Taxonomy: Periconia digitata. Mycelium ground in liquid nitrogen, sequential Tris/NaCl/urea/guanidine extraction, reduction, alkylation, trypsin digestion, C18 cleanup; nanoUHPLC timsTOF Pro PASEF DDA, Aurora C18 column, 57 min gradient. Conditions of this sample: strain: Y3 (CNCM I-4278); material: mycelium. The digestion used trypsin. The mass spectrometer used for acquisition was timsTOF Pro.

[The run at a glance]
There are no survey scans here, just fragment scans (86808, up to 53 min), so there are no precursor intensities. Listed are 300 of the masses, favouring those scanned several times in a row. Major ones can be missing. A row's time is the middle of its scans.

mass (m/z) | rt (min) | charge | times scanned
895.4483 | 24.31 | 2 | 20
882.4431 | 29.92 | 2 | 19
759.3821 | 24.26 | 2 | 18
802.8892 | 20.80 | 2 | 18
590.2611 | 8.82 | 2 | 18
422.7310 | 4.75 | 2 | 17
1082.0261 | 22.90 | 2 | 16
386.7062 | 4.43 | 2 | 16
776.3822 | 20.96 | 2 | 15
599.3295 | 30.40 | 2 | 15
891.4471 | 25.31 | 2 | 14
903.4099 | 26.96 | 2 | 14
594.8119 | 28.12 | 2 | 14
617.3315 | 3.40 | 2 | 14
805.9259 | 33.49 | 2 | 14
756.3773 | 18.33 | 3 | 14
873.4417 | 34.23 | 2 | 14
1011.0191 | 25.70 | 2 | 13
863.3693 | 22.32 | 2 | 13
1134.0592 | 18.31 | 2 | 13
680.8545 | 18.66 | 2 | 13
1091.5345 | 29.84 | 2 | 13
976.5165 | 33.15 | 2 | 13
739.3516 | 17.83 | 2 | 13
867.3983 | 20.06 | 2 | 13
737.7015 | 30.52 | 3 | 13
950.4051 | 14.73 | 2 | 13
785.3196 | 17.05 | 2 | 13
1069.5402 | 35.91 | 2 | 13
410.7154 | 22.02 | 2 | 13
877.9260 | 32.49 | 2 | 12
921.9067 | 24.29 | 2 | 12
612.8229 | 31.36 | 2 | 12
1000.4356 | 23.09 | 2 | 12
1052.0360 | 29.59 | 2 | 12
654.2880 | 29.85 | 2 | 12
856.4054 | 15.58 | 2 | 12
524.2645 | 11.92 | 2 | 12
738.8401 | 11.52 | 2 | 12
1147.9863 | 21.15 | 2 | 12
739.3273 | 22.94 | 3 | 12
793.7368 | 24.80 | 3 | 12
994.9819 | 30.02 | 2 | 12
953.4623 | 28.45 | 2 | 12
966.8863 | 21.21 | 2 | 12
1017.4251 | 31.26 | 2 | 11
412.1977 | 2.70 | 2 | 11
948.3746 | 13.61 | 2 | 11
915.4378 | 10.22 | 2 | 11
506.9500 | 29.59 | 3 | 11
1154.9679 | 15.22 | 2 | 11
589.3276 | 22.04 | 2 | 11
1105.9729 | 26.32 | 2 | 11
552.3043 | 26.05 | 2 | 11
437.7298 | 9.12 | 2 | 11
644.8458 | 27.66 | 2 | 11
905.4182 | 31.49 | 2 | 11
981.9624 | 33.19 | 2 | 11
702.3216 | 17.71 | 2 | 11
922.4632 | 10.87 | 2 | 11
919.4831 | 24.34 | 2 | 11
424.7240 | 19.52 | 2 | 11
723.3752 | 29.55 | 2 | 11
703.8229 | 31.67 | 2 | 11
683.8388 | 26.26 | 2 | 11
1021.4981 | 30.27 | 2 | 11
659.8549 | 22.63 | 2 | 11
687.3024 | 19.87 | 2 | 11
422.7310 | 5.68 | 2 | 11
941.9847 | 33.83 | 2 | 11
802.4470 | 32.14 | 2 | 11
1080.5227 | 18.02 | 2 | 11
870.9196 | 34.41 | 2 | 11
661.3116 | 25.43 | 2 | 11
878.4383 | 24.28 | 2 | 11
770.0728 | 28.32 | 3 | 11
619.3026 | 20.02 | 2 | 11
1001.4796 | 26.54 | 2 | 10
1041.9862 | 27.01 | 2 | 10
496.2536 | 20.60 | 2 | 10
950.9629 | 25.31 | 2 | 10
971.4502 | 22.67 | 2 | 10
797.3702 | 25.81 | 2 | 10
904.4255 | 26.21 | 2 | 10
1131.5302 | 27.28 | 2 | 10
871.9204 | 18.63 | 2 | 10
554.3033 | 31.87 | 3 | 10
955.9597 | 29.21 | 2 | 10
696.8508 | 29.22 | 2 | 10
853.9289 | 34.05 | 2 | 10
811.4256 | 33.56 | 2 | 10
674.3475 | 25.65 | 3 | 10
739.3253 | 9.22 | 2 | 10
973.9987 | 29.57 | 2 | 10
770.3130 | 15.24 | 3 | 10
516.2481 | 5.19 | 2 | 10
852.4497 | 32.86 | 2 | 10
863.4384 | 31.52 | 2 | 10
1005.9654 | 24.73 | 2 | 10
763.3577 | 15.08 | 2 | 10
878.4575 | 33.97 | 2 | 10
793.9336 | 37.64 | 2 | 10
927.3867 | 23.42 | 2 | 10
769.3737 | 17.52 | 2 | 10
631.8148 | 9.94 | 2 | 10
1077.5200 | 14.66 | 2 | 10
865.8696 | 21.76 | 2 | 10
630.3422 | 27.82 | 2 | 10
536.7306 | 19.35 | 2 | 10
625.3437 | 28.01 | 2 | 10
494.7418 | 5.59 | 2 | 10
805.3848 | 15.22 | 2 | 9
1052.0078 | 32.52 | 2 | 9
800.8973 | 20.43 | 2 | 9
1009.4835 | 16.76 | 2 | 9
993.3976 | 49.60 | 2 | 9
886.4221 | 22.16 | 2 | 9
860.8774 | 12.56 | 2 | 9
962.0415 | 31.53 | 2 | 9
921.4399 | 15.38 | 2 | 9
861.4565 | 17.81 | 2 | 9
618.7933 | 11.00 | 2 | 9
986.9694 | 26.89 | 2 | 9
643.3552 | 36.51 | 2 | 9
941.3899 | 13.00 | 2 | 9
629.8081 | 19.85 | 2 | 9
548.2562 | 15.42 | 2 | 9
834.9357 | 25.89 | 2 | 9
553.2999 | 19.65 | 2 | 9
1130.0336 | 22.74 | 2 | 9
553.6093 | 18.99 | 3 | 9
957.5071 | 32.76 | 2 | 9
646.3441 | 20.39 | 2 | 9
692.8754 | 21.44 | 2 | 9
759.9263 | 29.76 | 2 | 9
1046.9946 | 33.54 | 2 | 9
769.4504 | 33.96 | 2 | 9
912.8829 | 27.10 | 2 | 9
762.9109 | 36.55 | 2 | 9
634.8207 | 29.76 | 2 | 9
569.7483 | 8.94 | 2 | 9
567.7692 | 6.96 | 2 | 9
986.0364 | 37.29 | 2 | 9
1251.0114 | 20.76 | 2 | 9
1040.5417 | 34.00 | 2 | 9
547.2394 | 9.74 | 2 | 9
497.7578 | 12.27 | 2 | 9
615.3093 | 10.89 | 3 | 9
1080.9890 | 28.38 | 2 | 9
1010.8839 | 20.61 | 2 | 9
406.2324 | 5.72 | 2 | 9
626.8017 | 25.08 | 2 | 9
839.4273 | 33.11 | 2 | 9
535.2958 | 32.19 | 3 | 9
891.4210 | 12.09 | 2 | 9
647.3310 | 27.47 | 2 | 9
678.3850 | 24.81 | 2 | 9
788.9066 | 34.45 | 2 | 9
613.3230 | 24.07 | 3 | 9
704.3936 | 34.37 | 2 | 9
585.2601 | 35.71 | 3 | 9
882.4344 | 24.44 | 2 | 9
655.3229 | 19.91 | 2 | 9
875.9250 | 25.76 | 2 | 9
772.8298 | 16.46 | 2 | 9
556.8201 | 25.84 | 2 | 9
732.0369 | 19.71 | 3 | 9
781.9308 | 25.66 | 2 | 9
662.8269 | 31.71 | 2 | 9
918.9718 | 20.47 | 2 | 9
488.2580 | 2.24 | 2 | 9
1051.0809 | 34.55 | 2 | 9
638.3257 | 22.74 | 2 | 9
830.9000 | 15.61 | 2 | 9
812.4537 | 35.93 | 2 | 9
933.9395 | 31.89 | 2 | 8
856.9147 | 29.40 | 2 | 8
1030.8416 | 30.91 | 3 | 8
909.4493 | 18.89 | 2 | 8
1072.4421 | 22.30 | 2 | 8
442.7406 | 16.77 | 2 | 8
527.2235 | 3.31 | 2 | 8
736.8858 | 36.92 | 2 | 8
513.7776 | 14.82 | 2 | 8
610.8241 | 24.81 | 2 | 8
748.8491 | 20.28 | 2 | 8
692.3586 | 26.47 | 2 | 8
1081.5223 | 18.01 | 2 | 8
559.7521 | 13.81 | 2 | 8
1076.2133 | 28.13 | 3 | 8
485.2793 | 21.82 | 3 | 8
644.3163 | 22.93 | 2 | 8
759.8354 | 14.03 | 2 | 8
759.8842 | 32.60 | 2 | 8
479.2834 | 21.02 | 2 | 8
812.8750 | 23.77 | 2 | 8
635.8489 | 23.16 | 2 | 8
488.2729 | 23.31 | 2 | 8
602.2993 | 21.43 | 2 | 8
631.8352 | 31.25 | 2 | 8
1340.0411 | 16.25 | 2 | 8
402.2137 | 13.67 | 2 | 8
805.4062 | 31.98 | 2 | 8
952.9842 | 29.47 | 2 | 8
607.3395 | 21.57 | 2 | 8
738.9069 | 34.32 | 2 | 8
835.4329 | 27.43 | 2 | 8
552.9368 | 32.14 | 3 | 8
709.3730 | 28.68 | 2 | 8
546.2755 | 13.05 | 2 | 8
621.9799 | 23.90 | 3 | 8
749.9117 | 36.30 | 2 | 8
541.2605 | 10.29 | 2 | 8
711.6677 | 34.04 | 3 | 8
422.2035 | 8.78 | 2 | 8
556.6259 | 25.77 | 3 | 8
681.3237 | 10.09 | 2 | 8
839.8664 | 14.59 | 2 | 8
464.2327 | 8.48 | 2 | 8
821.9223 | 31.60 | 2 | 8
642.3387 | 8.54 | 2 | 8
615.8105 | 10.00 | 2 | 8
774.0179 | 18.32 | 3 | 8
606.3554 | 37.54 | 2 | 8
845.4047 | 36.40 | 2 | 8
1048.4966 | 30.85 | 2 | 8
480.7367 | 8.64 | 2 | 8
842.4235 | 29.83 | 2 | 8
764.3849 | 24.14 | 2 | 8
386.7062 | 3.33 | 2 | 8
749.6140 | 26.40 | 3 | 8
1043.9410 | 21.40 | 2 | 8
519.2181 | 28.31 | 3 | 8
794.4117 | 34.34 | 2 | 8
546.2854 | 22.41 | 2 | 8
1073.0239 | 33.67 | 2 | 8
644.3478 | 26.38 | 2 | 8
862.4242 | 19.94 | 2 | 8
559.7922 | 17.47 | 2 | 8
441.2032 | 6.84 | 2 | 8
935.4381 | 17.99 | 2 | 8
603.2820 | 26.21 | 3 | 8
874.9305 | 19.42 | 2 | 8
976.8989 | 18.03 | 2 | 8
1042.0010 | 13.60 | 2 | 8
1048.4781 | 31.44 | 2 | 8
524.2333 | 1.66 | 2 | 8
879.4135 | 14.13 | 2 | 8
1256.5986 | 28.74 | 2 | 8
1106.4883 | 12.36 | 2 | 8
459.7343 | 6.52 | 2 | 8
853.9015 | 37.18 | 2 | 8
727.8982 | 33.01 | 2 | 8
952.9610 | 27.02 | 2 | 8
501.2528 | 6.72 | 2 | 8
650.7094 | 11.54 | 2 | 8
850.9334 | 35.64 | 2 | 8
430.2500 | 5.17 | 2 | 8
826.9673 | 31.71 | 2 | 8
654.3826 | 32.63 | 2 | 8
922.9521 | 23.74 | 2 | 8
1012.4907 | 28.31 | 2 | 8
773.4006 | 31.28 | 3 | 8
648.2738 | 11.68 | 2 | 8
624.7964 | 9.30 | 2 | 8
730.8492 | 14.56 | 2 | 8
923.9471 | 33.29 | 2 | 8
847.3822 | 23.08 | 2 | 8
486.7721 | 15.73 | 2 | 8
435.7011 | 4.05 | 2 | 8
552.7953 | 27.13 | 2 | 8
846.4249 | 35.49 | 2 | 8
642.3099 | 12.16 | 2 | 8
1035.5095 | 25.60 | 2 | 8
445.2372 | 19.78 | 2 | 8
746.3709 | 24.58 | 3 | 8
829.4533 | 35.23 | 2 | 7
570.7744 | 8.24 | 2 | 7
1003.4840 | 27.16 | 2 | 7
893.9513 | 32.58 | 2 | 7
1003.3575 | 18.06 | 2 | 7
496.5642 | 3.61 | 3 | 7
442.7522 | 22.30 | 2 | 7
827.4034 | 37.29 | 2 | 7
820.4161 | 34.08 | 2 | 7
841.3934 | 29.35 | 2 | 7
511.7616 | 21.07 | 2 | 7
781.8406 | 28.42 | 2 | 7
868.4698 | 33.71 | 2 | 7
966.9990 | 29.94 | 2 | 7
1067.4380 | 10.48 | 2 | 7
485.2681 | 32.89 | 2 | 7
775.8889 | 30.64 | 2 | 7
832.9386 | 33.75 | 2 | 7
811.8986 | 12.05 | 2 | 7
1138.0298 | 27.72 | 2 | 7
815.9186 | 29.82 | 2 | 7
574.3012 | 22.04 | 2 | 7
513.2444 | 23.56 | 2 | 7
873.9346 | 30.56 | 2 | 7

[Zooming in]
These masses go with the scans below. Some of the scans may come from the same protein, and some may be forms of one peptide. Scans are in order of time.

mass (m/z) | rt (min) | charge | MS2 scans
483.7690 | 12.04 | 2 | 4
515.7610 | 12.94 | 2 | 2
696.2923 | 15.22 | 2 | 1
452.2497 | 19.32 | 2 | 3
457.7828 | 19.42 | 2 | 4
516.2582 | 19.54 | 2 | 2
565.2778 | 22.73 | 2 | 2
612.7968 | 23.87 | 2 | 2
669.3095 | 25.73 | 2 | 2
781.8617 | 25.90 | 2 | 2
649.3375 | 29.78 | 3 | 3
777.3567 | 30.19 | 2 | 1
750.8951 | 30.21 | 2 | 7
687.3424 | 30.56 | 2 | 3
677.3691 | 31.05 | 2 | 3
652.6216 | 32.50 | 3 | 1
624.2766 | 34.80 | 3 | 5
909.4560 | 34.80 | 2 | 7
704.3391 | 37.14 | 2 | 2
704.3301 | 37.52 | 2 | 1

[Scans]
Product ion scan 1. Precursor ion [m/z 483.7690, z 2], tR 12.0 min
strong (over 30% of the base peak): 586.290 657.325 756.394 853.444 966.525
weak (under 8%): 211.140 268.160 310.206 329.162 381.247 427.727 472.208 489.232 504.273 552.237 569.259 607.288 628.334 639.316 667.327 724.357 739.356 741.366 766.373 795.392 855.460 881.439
Marked peaks:
m/z 489.232: y4
m/z 586.290: y5 +P
m/z 657.325: y6 +A
m/z 329.162: y6^2+
m/z 756.394: y7 +V
m/z 853.444: y8 +P
m/z 211.140: b2 +LP
m/z 310.206: b3 +V
m/z 381.247: b4 +A
m/z 472.208: y4-NH3
m/z 569.259: y5-NH3
m/z 639.316: y6-H2O
m/z 739.356: y7-NH3
m/z 966.525: p
ID: LPVAPQGER
ID confidence: 99%
Lower-ranked matches: -

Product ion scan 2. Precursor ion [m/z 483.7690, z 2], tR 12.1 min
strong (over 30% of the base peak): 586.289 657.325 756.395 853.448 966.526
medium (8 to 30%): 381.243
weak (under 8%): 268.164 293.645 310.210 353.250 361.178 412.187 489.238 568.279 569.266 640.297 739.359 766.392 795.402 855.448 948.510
The same precursor as scan 1 and at about the same time. Shared peaks include scan 1's b3, b4, y4, y5, y6, y7 and y8.
Marked peaks:
m/z 361.178: y3 +GER
m/z 489.238: y4 +Q
m/z 586.289: y5 +P
m/z 293.645: y5^2+
m/z 657.325: y6 +A
m/z 756.395: y7 +V
m/z 853.448: y8 +P
m/z 310.210: b3 +LPV
m/z 381.243: b4 +A
m/z 568.279: y5-H2O
m/z 569.266: y5-NH3
m/z 640.297: y6-NH3
m/z 739.359: y7-NH3
m/z 353.250: a4
m/z 966.526: p
m/z 268.164: PVA internal
ID: LPVAPQGER
ID confidence: 99%
Lower-ranked matches: -

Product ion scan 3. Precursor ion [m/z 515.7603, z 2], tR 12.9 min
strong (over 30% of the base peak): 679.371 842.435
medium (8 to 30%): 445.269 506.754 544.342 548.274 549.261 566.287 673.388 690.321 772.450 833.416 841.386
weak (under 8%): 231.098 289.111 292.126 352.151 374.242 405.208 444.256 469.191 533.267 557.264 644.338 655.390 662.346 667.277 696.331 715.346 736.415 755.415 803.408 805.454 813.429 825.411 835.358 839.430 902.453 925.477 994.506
Marked peaks:
m/z 566.287: y4
m/z 679.371: y5 +L
m/z 842.435: y6 +Y
m/z 352.151: b3 +STY
m/z 549.261: y4-NH3
m/z 662.346: y5-NH3
m/z 825.411: y6-NH3
m/z 925.477: y7-H2O
m/z 506.754: p-H2O^2+
ID: STYLQQYK
ID confidence: 55%
Lower-ranked matches: -

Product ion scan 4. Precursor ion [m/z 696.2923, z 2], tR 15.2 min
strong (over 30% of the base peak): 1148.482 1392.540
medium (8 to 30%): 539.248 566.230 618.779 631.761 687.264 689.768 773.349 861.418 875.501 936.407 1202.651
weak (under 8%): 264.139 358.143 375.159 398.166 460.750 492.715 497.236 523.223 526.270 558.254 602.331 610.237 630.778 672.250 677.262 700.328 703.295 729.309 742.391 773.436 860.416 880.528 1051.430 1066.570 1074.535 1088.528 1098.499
Marked peaks:
m/z 539.248: y4
m/z 773.349: y6 +AY
m/z 936.407: y7 +Y
m/z 1051.430: y8 +D
m/z 1148.482: y9 +P
m/z 631.761: y10^2+ +N
m/z 566.230: y9-NH3^2+
m/z 672.250: b6-H2O
m/z 398.166: YAY internal
ID: ENPDYAYYDNK
ID confidence: 99%
Lower-ranked matches: -

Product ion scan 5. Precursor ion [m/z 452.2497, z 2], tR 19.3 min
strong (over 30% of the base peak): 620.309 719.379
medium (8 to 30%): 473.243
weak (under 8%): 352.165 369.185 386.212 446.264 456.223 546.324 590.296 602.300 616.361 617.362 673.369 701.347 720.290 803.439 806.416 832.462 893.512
Marked peaks:
m/z 620.309: y5
m/z 719.379: y6 +V
m/z 832.462: y7 +I
m/z 602.300: y5-H2O
ID: AIVEAC[Carbamidomethyl]IK
ID confidence: 75%
Lower-ranked matches: -

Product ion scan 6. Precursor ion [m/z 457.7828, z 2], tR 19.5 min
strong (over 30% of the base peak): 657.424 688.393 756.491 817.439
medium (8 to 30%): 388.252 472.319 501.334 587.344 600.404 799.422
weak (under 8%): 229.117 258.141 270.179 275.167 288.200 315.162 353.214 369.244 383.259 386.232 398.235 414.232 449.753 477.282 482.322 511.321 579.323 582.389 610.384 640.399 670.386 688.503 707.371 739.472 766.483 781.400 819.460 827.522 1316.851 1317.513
Marked peaks:
m/z 275.167: y2 +QK
m/z 388.252: y3 +L
m/z 501.334: y4 +I
m/z 600.404: y5 +V
m/z 657.424: y6 +G
m/z 756.491: y7 +V
m/z 827.522: y8 +A
m/z 258.141: b3 +SAV
m/z 315.162: b4 +G
m/z 414.232: b5 +V
m/z 640.399: b7 +IL
m/z 739.472: y7-NH3
m/z 270.179: GVI internal
m/z 369.244: VGVI internal
m/z 383.259: GVIL internal
ID: SAVGVILQK
ID confidence: 99%
Lower-ranked matches: -

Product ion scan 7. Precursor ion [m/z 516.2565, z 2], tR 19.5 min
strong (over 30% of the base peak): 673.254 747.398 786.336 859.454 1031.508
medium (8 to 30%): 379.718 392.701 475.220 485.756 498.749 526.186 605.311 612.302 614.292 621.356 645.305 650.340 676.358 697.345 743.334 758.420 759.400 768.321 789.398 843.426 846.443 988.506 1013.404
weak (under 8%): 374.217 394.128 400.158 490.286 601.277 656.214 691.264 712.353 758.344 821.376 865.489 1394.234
Marked peaks: none
ID: not identified

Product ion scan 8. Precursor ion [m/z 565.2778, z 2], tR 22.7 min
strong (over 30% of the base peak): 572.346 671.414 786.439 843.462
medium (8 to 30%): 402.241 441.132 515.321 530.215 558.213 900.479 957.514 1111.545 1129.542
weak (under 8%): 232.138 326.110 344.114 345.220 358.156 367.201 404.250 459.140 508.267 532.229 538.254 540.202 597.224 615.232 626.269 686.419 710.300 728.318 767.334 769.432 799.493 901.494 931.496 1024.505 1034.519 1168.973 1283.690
Marked peaks:
m/z 232.138: y2 +GR
m/z 345.220: y3 +L
m/z 402.241: y4 +G
m/z 515.321: y5 +L
m/z 572.346: y6 +G
m/z 671.414: y7 +V
m/z 786.439: y8 +D
m/z 843.462: y9 +G
m/z 900.479: y10 +G
m/z 957.514: y11 +G
m/z 344.114: b5
m/z 459.140: b6 +D
m/z 558.213: b7 +V
m/z 615.232: b8 +G
m/z 728.318: b9 +L
m/z 326.110: b5-H2O
m/z 441.132: b6-H2O
m/z 540.202: b7-H2O
m/z 597.224: b8-H2O
m/z 710.300: b9-H2O
m/z 767.334: b10-H2O
m/z 530.215: a7
m/z 1129.542: p
ID: DGGGGDVGLGLGR
ID confidence: 99%
Lower-ranked matches: -

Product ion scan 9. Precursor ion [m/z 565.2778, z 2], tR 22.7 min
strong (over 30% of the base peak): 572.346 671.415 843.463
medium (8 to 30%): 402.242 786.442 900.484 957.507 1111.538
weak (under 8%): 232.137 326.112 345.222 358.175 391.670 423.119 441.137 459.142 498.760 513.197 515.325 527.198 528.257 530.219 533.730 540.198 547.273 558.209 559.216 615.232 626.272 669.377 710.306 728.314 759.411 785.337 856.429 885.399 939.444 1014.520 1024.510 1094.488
Same precursor as scan 8 and at about the same time. Shared peaks include scan 8's y4, y5, y6, y7, y8, y9, y10 and y11.
Marked peaks:
m/z 232.137: y2 +GR
m/z 345.222: y3 +L
m/z 402.242: y4 +G
m/z 515.325: y5 +L
m/z 572.346: y6 +G
m/z 671.415: y7 +V
m/z 786.442: y8 +D
m/z 843.463: y9 +G
m/z 900.484: y10 +G
m/z 957.507: y11 +G
m/z 1014.520: y12 +G
m/z 459.142: b6
m/z 558.209: b7 +V
m/z 615.232: b8 +G
m/z 728.314: b9 +L
m/z 785.337: b10 +G
m/z 498.760: y12-H2O^2+
m/z 326.112: b5-H2O
m/z 441.137: b6-H2O
m/z 540.198: b7-H2O
m/z 710.306: b9-H2O
m/z 530.219: a7
ID: DGGGGDVGLGLGR
ID confidence: 99%
Lower-ranked matches: -

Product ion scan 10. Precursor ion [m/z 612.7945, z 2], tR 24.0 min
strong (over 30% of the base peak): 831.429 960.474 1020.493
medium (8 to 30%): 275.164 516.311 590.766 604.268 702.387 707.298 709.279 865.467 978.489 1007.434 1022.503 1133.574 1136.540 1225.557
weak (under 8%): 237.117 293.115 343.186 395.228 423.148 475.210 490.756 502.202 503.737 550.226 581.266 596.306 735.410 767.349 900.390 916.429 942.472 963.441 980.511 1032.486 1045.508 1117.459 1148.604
Marked peaks:
m/z 516.311: y5
m/z 702.387: y6 +W
m/z 831.429: y7 +E
m/z 960.474: y8 +E
m/z 709.279: b5
m/z 1007.434: b8 +IQG
m/z 343.186: y6-NH3^2+
m/z 942.472: y8-H2O
ID: TYEEWIQGAK
ID confidence: 99%
Lower-ranked matches: -

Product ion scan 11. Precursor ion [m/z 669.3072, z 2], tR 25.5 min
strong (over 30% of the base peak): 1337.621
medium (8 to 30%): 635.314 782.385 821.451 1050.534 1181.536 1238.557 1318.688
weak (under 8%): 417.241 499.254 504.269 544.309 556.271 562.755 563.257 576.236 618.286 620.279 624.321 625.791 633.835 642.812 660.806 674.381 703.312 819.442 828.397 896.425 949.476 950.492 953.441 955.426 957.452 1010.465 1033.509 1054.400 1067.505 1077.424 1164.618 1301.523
Marked peaks:
m/z 417.241: y3 +ELR
m/z 504.269: y4 +S
m/z 635.314: y5 +M
m/z 782.385: y6 +F
m/z 896.425: y7 +N
m/z 953.441: y8 +G
m/z 1010.465: y9 +G
m/z 1067.505: y10 +G
m/z 562.755: y11^2+ +G
m/z 1181.536: y12 +G
m/z 1238.557: y13 +G
m/z 703.312: b9
m/z 618.286: y5-NH3
m/z 660.806: p-NH3^2+
m/z 1337.621: p
ID: VGGGGGGNFMSELR
ID confidence: 99%
Lower-ranked matches: -

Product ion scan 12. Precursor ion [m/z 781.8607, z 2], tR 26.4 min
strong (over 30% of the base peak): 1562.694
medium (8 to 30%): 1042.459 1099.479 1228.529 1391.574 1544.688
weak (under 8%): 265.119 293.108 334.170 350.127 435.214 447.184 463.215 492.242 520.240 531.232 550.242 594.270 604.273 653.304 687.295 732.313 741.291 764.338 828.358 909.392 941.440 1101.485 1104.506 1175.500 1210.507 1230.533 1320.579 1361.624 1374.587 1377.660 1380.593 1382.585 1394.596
Marked peaks:
m/z 828.358: y6
m/z 941.440: y7 +L
m/z 1104.506: y8 +Y
m/z 1320.579: y10 +DT
m/z 1101.485: b9
m/z 1230.533: b10 +E
m/z 594.270: y9-H2O^2+
ID: ELDTYLHNDEWK
ID confidence: 90%
Lower-ranked matches: -
Probable co-eluting peptide: VAYEGPYEGNGMFK/2 at m/z 781.35, with b4 463.215, b5 520.240, y6 653.304, b8 909.392, y9 1042.459, y10 1099.479, y11 1228.529

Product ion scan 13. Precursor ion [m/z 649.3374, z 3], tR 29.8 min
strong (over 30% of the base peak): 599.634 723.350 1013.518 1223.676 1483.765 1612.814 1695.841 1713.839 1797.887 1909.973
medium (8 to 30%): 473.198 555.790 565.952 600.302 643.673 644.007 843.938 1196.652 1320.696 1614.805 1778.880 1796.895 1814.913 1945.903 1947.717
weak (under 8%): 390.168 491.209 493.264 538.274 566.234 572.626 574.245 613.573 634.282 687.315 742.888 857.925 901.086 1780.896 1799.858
Marked peaks:
m/z 723.350: y6
m/z 1013.518: b9
m/z 555.790: b10^2+ +P
m/z 1223.676: b11 +I
m/z 1320.696: b12 +P
m/z 1483.765: b13 +Y
m/z 1612.814: b14 +E
m/z 1713.839: b15 +T
m/z 1814.913: b16 +T
m/z 1799.858: y16-H2O
m/z 1695.841: b15-H2O
m/z 1796.895: b16-H2O
m/z 1797.887: b16-NH3
m/z 643.673: p-NH3^3+
m/z 491.209: PYET internal
m/z 600.302: PIPYE internal
m/z 644.007: p-NH3^3+ isotope
ID: KDNKPESITPIPYETTI
ID confidence: 99%
Lower-ranked matches: -

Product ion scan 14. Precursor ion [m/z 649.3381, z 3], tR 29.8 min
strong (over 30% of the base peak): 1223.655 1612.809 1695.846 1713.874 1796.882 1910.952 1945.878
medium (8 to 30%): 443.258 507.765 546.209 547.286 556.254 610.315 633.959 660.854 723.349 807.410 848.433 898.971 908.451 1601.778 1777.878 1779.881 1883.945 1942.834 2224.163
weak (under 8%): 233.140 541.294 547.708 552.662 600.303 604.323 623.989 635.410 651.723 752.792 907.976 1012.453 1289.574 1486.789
Same precursor as scan 13 and at about the same time. Shared peaks include that scan's b11, b14, b15 and y6.
Marked peaks:
m/z 723.349: y6
m/z 1223.655: b11
m/z 660.854: b12^2+ +P
m/z 1612.809: b14 +YE
m/z 1713.874: b15 +T
m/z 547.286: b10-NH3^2+
m/z 1695.846: b15-H2O
m/z 848.433: b15-H2O^2+
m/z 1796.882: b16-H2O
m/z 600.303: PIPYE internal
ID: KDNKPESITPIPYETTI
ID confidence: 65%
Lower-ranked matches: -

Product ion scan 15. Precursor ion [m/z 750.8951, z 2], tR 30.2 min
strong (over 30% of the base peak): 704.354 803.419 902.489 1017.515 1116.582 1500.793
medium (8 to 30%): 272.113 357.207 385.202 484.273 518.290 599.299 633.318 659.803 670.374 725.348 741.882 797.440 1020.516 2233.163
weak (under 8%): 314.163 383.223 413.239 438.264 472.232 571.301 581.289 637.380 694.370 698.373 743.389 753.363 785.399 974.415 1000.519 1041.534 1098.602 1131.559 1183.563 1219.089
Marked peaks:
m/z 518.290: y5
m/z 633.318: y6 +D
m/z 704.354: y7 +A
m/z 803.419: y8 +V
m/z 902.489: y9 +V
m/z 1017.515: y10 +D
m/z 1116.582: y11 +V
m/z 385.202: b4
m/z 484.273: b5 +V
m/z 599.299: b6 +D
m/z 698.373: b7 +V
m/z 797.440: b8 +V
m/z 357.207: y3-NH3
m/z 581.289: b6-H2O
m/z 571.301: a6
m/z 670.374: a7
m/z 741.882: p-H2O^2+
m/z 413.239: VDVV internal
ID: VGDIVDVVADGSVQK
ID confidence: 99%
Lower-ranked matches: -

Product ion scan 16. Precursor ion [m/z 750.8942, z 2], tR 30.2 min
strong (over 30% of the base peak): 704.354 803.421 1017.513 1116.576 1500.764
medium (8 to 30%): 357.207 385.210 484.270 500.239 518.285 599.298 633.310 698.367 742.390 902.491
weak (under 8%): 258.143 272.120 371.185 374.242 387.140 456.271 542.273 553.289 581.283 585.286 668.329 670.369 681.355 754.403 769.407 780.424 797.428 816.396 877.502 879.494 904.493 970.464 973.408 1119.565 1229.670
The same precursor as scan 15 and at about the same time. The peaks in common include scan 15's b8, y5, y6, y7, y8, y9, y10 and y11.
Marked peaks:
m/z 374.242: y3 +VQK
m/z 518.285: y5 +GS
m/z 633.310: y6 +D
m/z 704.354: y7 +A
m/z 803.421: y8 +V
m/z 902.491: y9 +V
m/z 1017.513: y10 +D
m/z 1116.576: y11 +V
m/z 1229.670: y12 +I
m/z 272.120: b3 +VGD
m/z 385.210: b4 +I
m/z 484.270: b5 +V
m/z 599.298: b6 +D
m/z 698.367: b7 +V
m/z 797.428: b8 +V
m/z 258.143: y2-NH3
m/z 357.207: y3-NH3
m/z 581.283: b6-H2O
m/z 670.369: a7
m/z 742.390: p-NH3^2+
ID: VGDIVDVVADGSVQK
ID confidence: 99%
Lower-ranked matches: -

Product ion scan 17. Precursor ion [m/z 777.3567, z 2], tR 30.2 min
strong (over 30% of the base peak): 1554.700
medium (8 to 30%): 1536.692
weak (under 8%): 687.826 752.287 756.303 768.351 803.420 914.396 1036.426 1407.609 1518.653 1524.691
Marked peaks: none
ID: no peptide assigned

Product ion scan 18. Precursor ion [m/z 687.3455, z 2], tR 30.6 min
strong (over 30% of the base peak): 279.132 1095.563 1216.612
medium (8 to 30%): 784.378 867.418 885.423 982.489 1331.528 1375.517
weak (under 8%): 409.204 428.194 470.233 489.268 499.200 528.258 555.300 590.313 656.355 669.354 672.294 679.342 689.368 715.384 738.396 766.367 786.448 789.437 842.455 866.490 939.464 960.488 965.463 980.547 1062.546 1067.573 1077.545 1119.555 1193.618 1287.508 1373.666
Marked peaks:
m/z 279.132: y2 +PY
m/z 489.268: y4 +PI
m/z 590.313: y5 +T
m/z 784.378: b7
m/z 885.423: b8 +T
m/z 982.489: b9 +P
m/z 1095.563: b10 +I
m/z 766.367: b7-H2O
m/z 867.418: b8-H2O
m/z 965.463: b9-NH3
m/z 1077.545: b10-H2O
m/z 1067.573: a10
ID: DNKPESITPIPY
ID confidence: 85%
Lower-ranked matches: -

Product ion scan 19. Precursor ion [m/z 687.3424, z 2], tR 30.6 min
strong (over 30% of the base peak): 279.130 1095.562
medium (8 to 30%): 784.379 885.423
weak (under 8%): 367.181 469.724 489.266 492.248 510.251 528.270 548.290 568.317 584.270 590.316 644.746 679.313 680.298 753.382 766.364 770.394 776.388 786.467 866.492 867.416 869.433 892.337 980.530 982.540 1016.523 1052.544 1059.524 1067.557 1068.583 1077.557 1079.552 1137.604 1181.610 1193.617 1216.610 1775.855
Same precursor as scan 18 and at about the same time. Recurring here: that scan's b7, b8, b10, y2, y4 and y5.
Marked peaks:
m/z 279.130: y2 +PY
m/z 489.266: y4 +PI
m/z 590.316: y5 +T
m/z 1016.523: y9
m/z 584.270: b5
m/z 784.379: b7 +SI
m/z 885.423: b8 +T
m/z 1095.562: b10 +PI
m/z 548.290: b10^2+
m/z 766.364: b7-H2O
m/z 867.416: b8-H2O
m/z 1077.557: b10-H2O
ID: DNKPESITPIPY
ID confidence: 90%
Lower-ranked matches: -

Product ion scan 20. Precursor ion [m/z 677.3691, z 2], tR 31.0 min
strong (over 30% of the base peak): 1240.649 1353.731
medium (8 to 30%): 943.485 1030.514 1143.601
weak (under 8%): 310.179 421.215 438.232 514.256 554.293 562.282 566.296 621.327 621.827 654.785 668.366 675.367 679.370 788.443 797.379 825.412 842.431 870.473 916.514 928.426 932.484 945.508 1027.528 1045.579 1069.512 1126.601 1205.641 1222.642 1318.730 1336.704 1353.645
Marked peaks:
m/z 310.179: y2 +YK
m/z 438.232: y3 +Q
m/z 566.296: y4 +Q
m/z 679.370: y5 +L
m/z 842.431: y6 +Y
m/z 943.485: y7 +T
m/z 1030.514: y8 +S
m/z 1143.601: y9 +L
m/z 1240.649: y10 +P
m/z 675.367: b6
m/z 788.443: b7 +L
m/z 916.514: b8 +Q
m/z 421.215: y3-NH3
m/z 825.412: y6-NH3
m/z 1222.642: y10-H2O
m/z 1027.528: b9-NH3
m/z 668.366: p-H2O^2+
m/z 1353.731: p
m/z 562.282: PLSTY internal
ID: LPLSTYLQQYK
ID confidence: 99%
Lower-ranked matches: -

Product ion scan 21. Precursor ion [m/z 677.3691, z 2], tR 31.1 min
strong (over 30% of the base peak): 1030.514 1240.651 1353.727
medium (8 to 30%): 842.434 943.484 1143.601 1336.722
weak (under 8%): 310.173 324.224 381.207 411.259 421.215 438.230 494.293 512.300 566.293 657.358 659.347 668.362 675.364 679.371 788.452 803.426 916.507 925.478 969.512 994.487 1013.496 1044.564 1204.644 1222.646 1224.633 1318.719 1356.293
Same precursor as scan 20 and at about the same time. Shared peaks include that scan's y3, y4, y5, y6, y7, y8, y9 and y10.
Marked peaks:
m/z 310.173: y2 +YK
m/z 438.230: y3 +Q
m/z 566.293: y4 +Q
m/z 679.371: y5 +L
m/z 842.434: y6 +Y
m/z 943.484: y7 +T
m/z 1030.514: y8 +S
m/z 1143.601: y9 +L
m/z 1240.651: y10 +P
m/z 324.224: b3 +LPL
m/z 411.259: b4 +S
m/z 512.300: b5 +T
m/z 675.364: b6 +Y
m/z 788.452: b7 +L
m/z 916.507: b8 +Q
m/z 1044.564: b9 +Q
m/z 925.478: y7-H2O
m/z 1013.496: y8-NH3
m/z 1222.646: y10-H2O
m/z 494.293: b5-H2O
m/z 657.358: b6-H2O
m/z 668.362: p-H2O^2+
m/z 1353.727: p
ID: LPLSTYLQQYK
ID confidence: 99%
Lower-ranked matches: -

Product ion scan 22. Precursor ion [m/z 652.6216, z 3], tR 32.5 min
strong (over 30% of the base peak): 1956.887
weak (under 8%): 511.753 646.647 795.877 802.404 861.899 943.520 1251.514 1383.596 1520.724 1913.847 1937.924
Marked peaks: none
ID: no peptide assigned

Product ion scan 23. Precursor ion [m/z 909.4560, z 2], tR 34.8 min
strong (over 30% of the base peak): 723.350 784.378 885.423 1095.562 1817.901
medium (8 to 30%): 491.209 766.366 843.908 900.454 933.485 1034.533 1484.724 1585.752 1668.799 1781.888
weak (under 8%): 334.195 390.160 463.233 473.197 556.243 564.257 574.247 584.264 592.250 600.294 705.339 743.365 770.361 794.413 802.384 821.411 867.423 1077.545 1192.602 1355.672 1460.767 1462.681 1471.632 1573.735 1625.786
Compared with scan 13, this peptide measures about 128.09 Da lighter. Recurring here: that scan's y6. Shifted by that mass: that scan's b9 to 885.423 (b8 here), b11 to 1095.562 (b10 here), b12 to 1192.602 (b11 here), b13 to 1355.672 (b12 here), b14 to 1484.724 (b13 here).
Marked peaks:
m/z 334.195: y3 +TTI
m/z 463.233: y4 +E
m/z 723.350: y6 +PY
m/z 933.485: y8 +PI
m/z 1034.533: y9 +T
m/z 584.264: b5
m/z 784.378: b7 +SI
m/z 885.423: b8 +T
m/z 1095.562: b10 +PI
m/z 1192.602: b11 +P
m/z 1355.672: b12 +Y
m/z 1484.724: b13 +E
m/z 1585.752: b14 +T
m/z 843.908: b15^2+ +T
m/z 705.339: y6-H2O
m/z 766.366: b7-H2O
m/z 1077.545: b10-H2O
m/z 1668.799: b15-H2O
m/z 900.454: p-H2O^2+
m/z 1817.901: p
m/z 390.160: PYE internal
m/z 491.209: PYET internal
m/z 600.294: PIPYE internal
ID: DNKPESITPIPYETTI
ID confidence: 99%
Lower-ranked matches: -

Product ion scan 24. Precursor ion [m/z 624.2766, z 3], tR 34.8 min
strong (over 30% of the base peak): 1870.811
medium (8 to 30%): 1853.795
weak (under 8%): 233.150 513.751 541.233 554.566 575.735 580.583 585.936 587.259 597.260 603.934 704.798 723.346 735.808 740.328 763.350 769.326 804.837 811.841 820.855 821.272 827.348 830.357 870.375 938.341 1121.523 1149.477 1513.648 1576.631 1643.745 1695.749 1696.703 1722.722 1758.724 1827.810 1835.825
Marked peaks:
m/z 233.150: y2 +TI
m/z 723.346: y6
m/z 1513.648: y13
m/z 585.936: y15^3+ +NK
m/z 938.341: b8
m/z 704.798: b12^2+
m/z 769.326: b13^2+ +E
m/z 870.375: b15^2+ +TT
m/z 1722.722: b15-NH3
ID: DNKPESITPIPYETTI + an iron(III) ion in place of three protons (+52.911 Da) (site open)
ID confidence: 40%
Lower-ranked matches: -

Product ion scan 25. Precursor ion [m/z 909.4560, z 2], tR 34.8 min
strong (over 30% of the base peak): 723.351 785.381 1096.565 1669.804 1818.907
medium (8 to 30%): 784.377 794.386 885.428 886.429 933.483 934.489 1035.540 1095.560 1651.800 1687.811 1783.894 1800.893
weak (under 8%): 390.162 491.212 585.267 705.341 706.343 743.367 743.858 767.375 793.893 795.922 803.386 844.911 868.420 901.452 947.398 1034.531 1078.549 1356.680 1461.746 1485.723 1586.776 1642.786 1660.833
The same precursor as scan 23 and at about the same time. Recurring here: scan 23's b7, b8, b10, y6, y8 and y9.
Marked peaks:
m/z 723.351: y6
m/z 933.483: y8 +PI
m/z 1034.531: y9 +T
m/z 784.377: b7
m/z 885.428: b8 +T
m/z 1095.560: b10 +PI
m/z 705.341: y6-H2O
m/z 390.162: PYE internal
m/z 491.212: PYET internal
ID: DNKPESITPIPYETTI
ID confidence: 60%
Lower-ranked matches: -

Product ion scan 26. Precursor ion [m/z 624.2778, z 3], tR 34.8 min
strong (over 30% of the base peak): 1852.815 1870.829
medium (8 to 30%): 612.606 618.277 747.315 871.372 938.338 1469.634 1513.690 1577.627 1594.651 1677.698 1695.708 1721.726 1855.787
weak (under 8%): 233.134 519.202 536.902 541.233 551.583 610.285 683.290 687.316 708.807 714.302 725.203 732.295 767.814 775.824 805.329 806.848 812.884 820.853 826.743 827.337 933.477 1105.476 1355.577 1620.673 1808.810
Marked peaks: none
ID: none found

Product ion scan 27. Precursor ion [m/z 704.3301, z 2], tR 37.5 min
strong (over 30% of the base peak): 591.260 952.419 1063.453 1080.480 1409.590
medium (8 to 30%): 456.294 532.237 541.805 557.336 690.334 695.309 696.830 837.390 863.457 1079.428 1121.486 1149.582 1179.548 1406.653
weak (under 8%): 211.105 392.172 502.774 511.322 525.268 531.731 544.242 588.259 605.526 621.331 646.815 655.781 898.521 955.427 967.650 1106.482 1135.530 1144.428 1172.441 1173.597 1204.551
Marked peaks:
m/z 591.260: y5
m/z 690.334: y6 +V
m/z 837.390: y7 +F
m/z 952.419: y8 +D
m/z 1080.480: y9 +Q
m/z 1179.548: y10 +V
m/z 646.815: y11^2+ +L
m/z 1063.453: y9-NH3
m/z 531.731: y9-H2O^2+
m/z 532.237: y9-NH3^2+
m/z 211.105: b2-H2O
ID: DLVQDFVDEAEK
ID confidence: 99%
Lower-ranked matches: -

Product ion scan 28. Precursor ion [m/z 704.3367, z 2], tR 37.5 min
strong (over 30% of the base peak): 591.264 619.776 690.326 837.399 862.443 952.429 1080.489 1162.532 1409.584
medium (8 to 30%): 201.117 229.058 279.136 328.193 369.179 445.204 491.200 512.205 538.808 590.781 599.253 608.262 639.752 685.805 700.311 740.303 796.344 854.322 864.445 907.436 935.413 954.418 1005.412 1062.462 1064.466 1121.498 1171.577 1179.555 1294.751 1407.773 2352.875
The same precursor as scan 27 and at about the same time. Recurring here: scan 27's y5, y6, y7, y8, y9 and y10.
Marked peaks:
m/z 591.264: y5
m/z 690.326: y6 +V
m/z 837.399: y7 +F
m/z 952.429: y8 +D
m/z 1080.489: y9 +Q
m/z 1179.555: y10 +V
m/z 1162.532: y10-NH3
ID: DLVQDFVDEAEK
ID confidence: 99%
Lower-ranked matches: -

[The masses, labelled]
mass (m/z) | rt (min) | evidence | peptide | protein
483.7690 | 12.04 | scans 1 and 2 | LPVAPQGER | 60S ribosomal protein L21 (A0A9W4UJD7)
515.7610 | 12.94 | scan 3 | STYLQQYK (uncertain) | 60S ribosomal protein L21 (A0A9W4UJD7), if the peptide is right
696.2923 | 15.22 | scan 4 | ENPDYAYYDNK | PNPLA domain-containing protein (A0A9W4UJ08)
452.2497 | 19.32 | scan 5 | AIVEAC[Carbamidomethyl]IK (uncertain) | PNPLA domain-containing protein (A0A9W4UJ08), if the peptide is right
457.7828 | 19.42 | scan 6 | SAVGVILQK | 60S ribosomal protein L21 (A0A9W4UJD7)
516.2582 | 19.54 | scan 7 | unknown | -
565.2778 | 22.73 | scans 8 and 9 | DGGGGDVGLGLGR | PNPLA domain-containing protein (A0A9W4UJ08)
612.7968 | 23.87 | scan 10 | TYEEWIQGAK | PNPLA domain-containing protein (A0A9W4UJ08)
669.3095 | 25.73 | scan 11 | VGGGGGGNFMSELR | PNPLA domain-containing protein (A0A9W4UJ08)
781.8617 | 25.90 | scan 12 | ELDTYLHNDEWK | PNPLA domain-containing protein (A0A9W4UJ08)
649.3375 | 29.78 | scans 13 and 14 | KDNKPESITPIPYETTI | 60S ribosomal protein L21 (A0A9W4UJD7)
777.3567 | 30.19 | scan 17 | unknown | -
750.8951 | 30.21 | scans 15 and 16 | VGDIVDVVADGSVQK | 60S ribosomal protein L21 (A0A9W4UJD7)
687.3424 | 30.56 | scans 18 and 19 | DNKPESITPIPY | 60S ribosomal protein L21 (A0A9W4UJD7)
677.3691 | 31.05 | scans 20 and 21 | LPLSTYLQQYK | 60S ribosomal protein L21 (A0A9W4UJD7)
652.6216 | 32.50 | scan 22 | unknown | -
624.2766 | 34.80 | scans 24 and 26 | DNKPESITPIPYETTI, carrying an iron(III) ion in place of three protons (+52.911 Da) at an undetermined site (only a guess) | 60S ribosomal protein L21 (A0A9W4UJD7), if the peptide is right
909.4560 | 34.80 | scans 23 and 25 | DNKPESITPIPYETTI | 60S ribosomal protein L21 (A0A9W4UJD7)
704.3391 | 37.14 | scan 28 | DLVQDFVDEAEK | PNPLA domain-containing protein (A0A9W4UJ08)
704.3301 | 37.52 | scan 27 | DLVQDFVDEAEK | PNPLA domain-containing protein (A0A9W4UJ08)

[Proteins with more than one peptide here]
- Scans 1, 2, 6, 13, 15, 16, 18, 19, 20, 21 and 23: 7 peptides of 60S ribosomal protein L21 (PDIGIT_LOCUS9054, A0A9W4UJD7). These scans cover residues 88-113, 133-141, 194-202 and 207-223 of its 223 residues. Scans 3, 14, 24 and 25 may belong here too.
- Scans 4, 8, 9, 10, 11, 12, 27 and 28: 6 peptides of PNPLA domain-containing protein (PDIGIT_LOCUS8980, A0A9W4UJ08). These scans cover residues 157-189, 252-263, 801-814 and 898-910 of its 910 residues. Scan 5 may belong here too.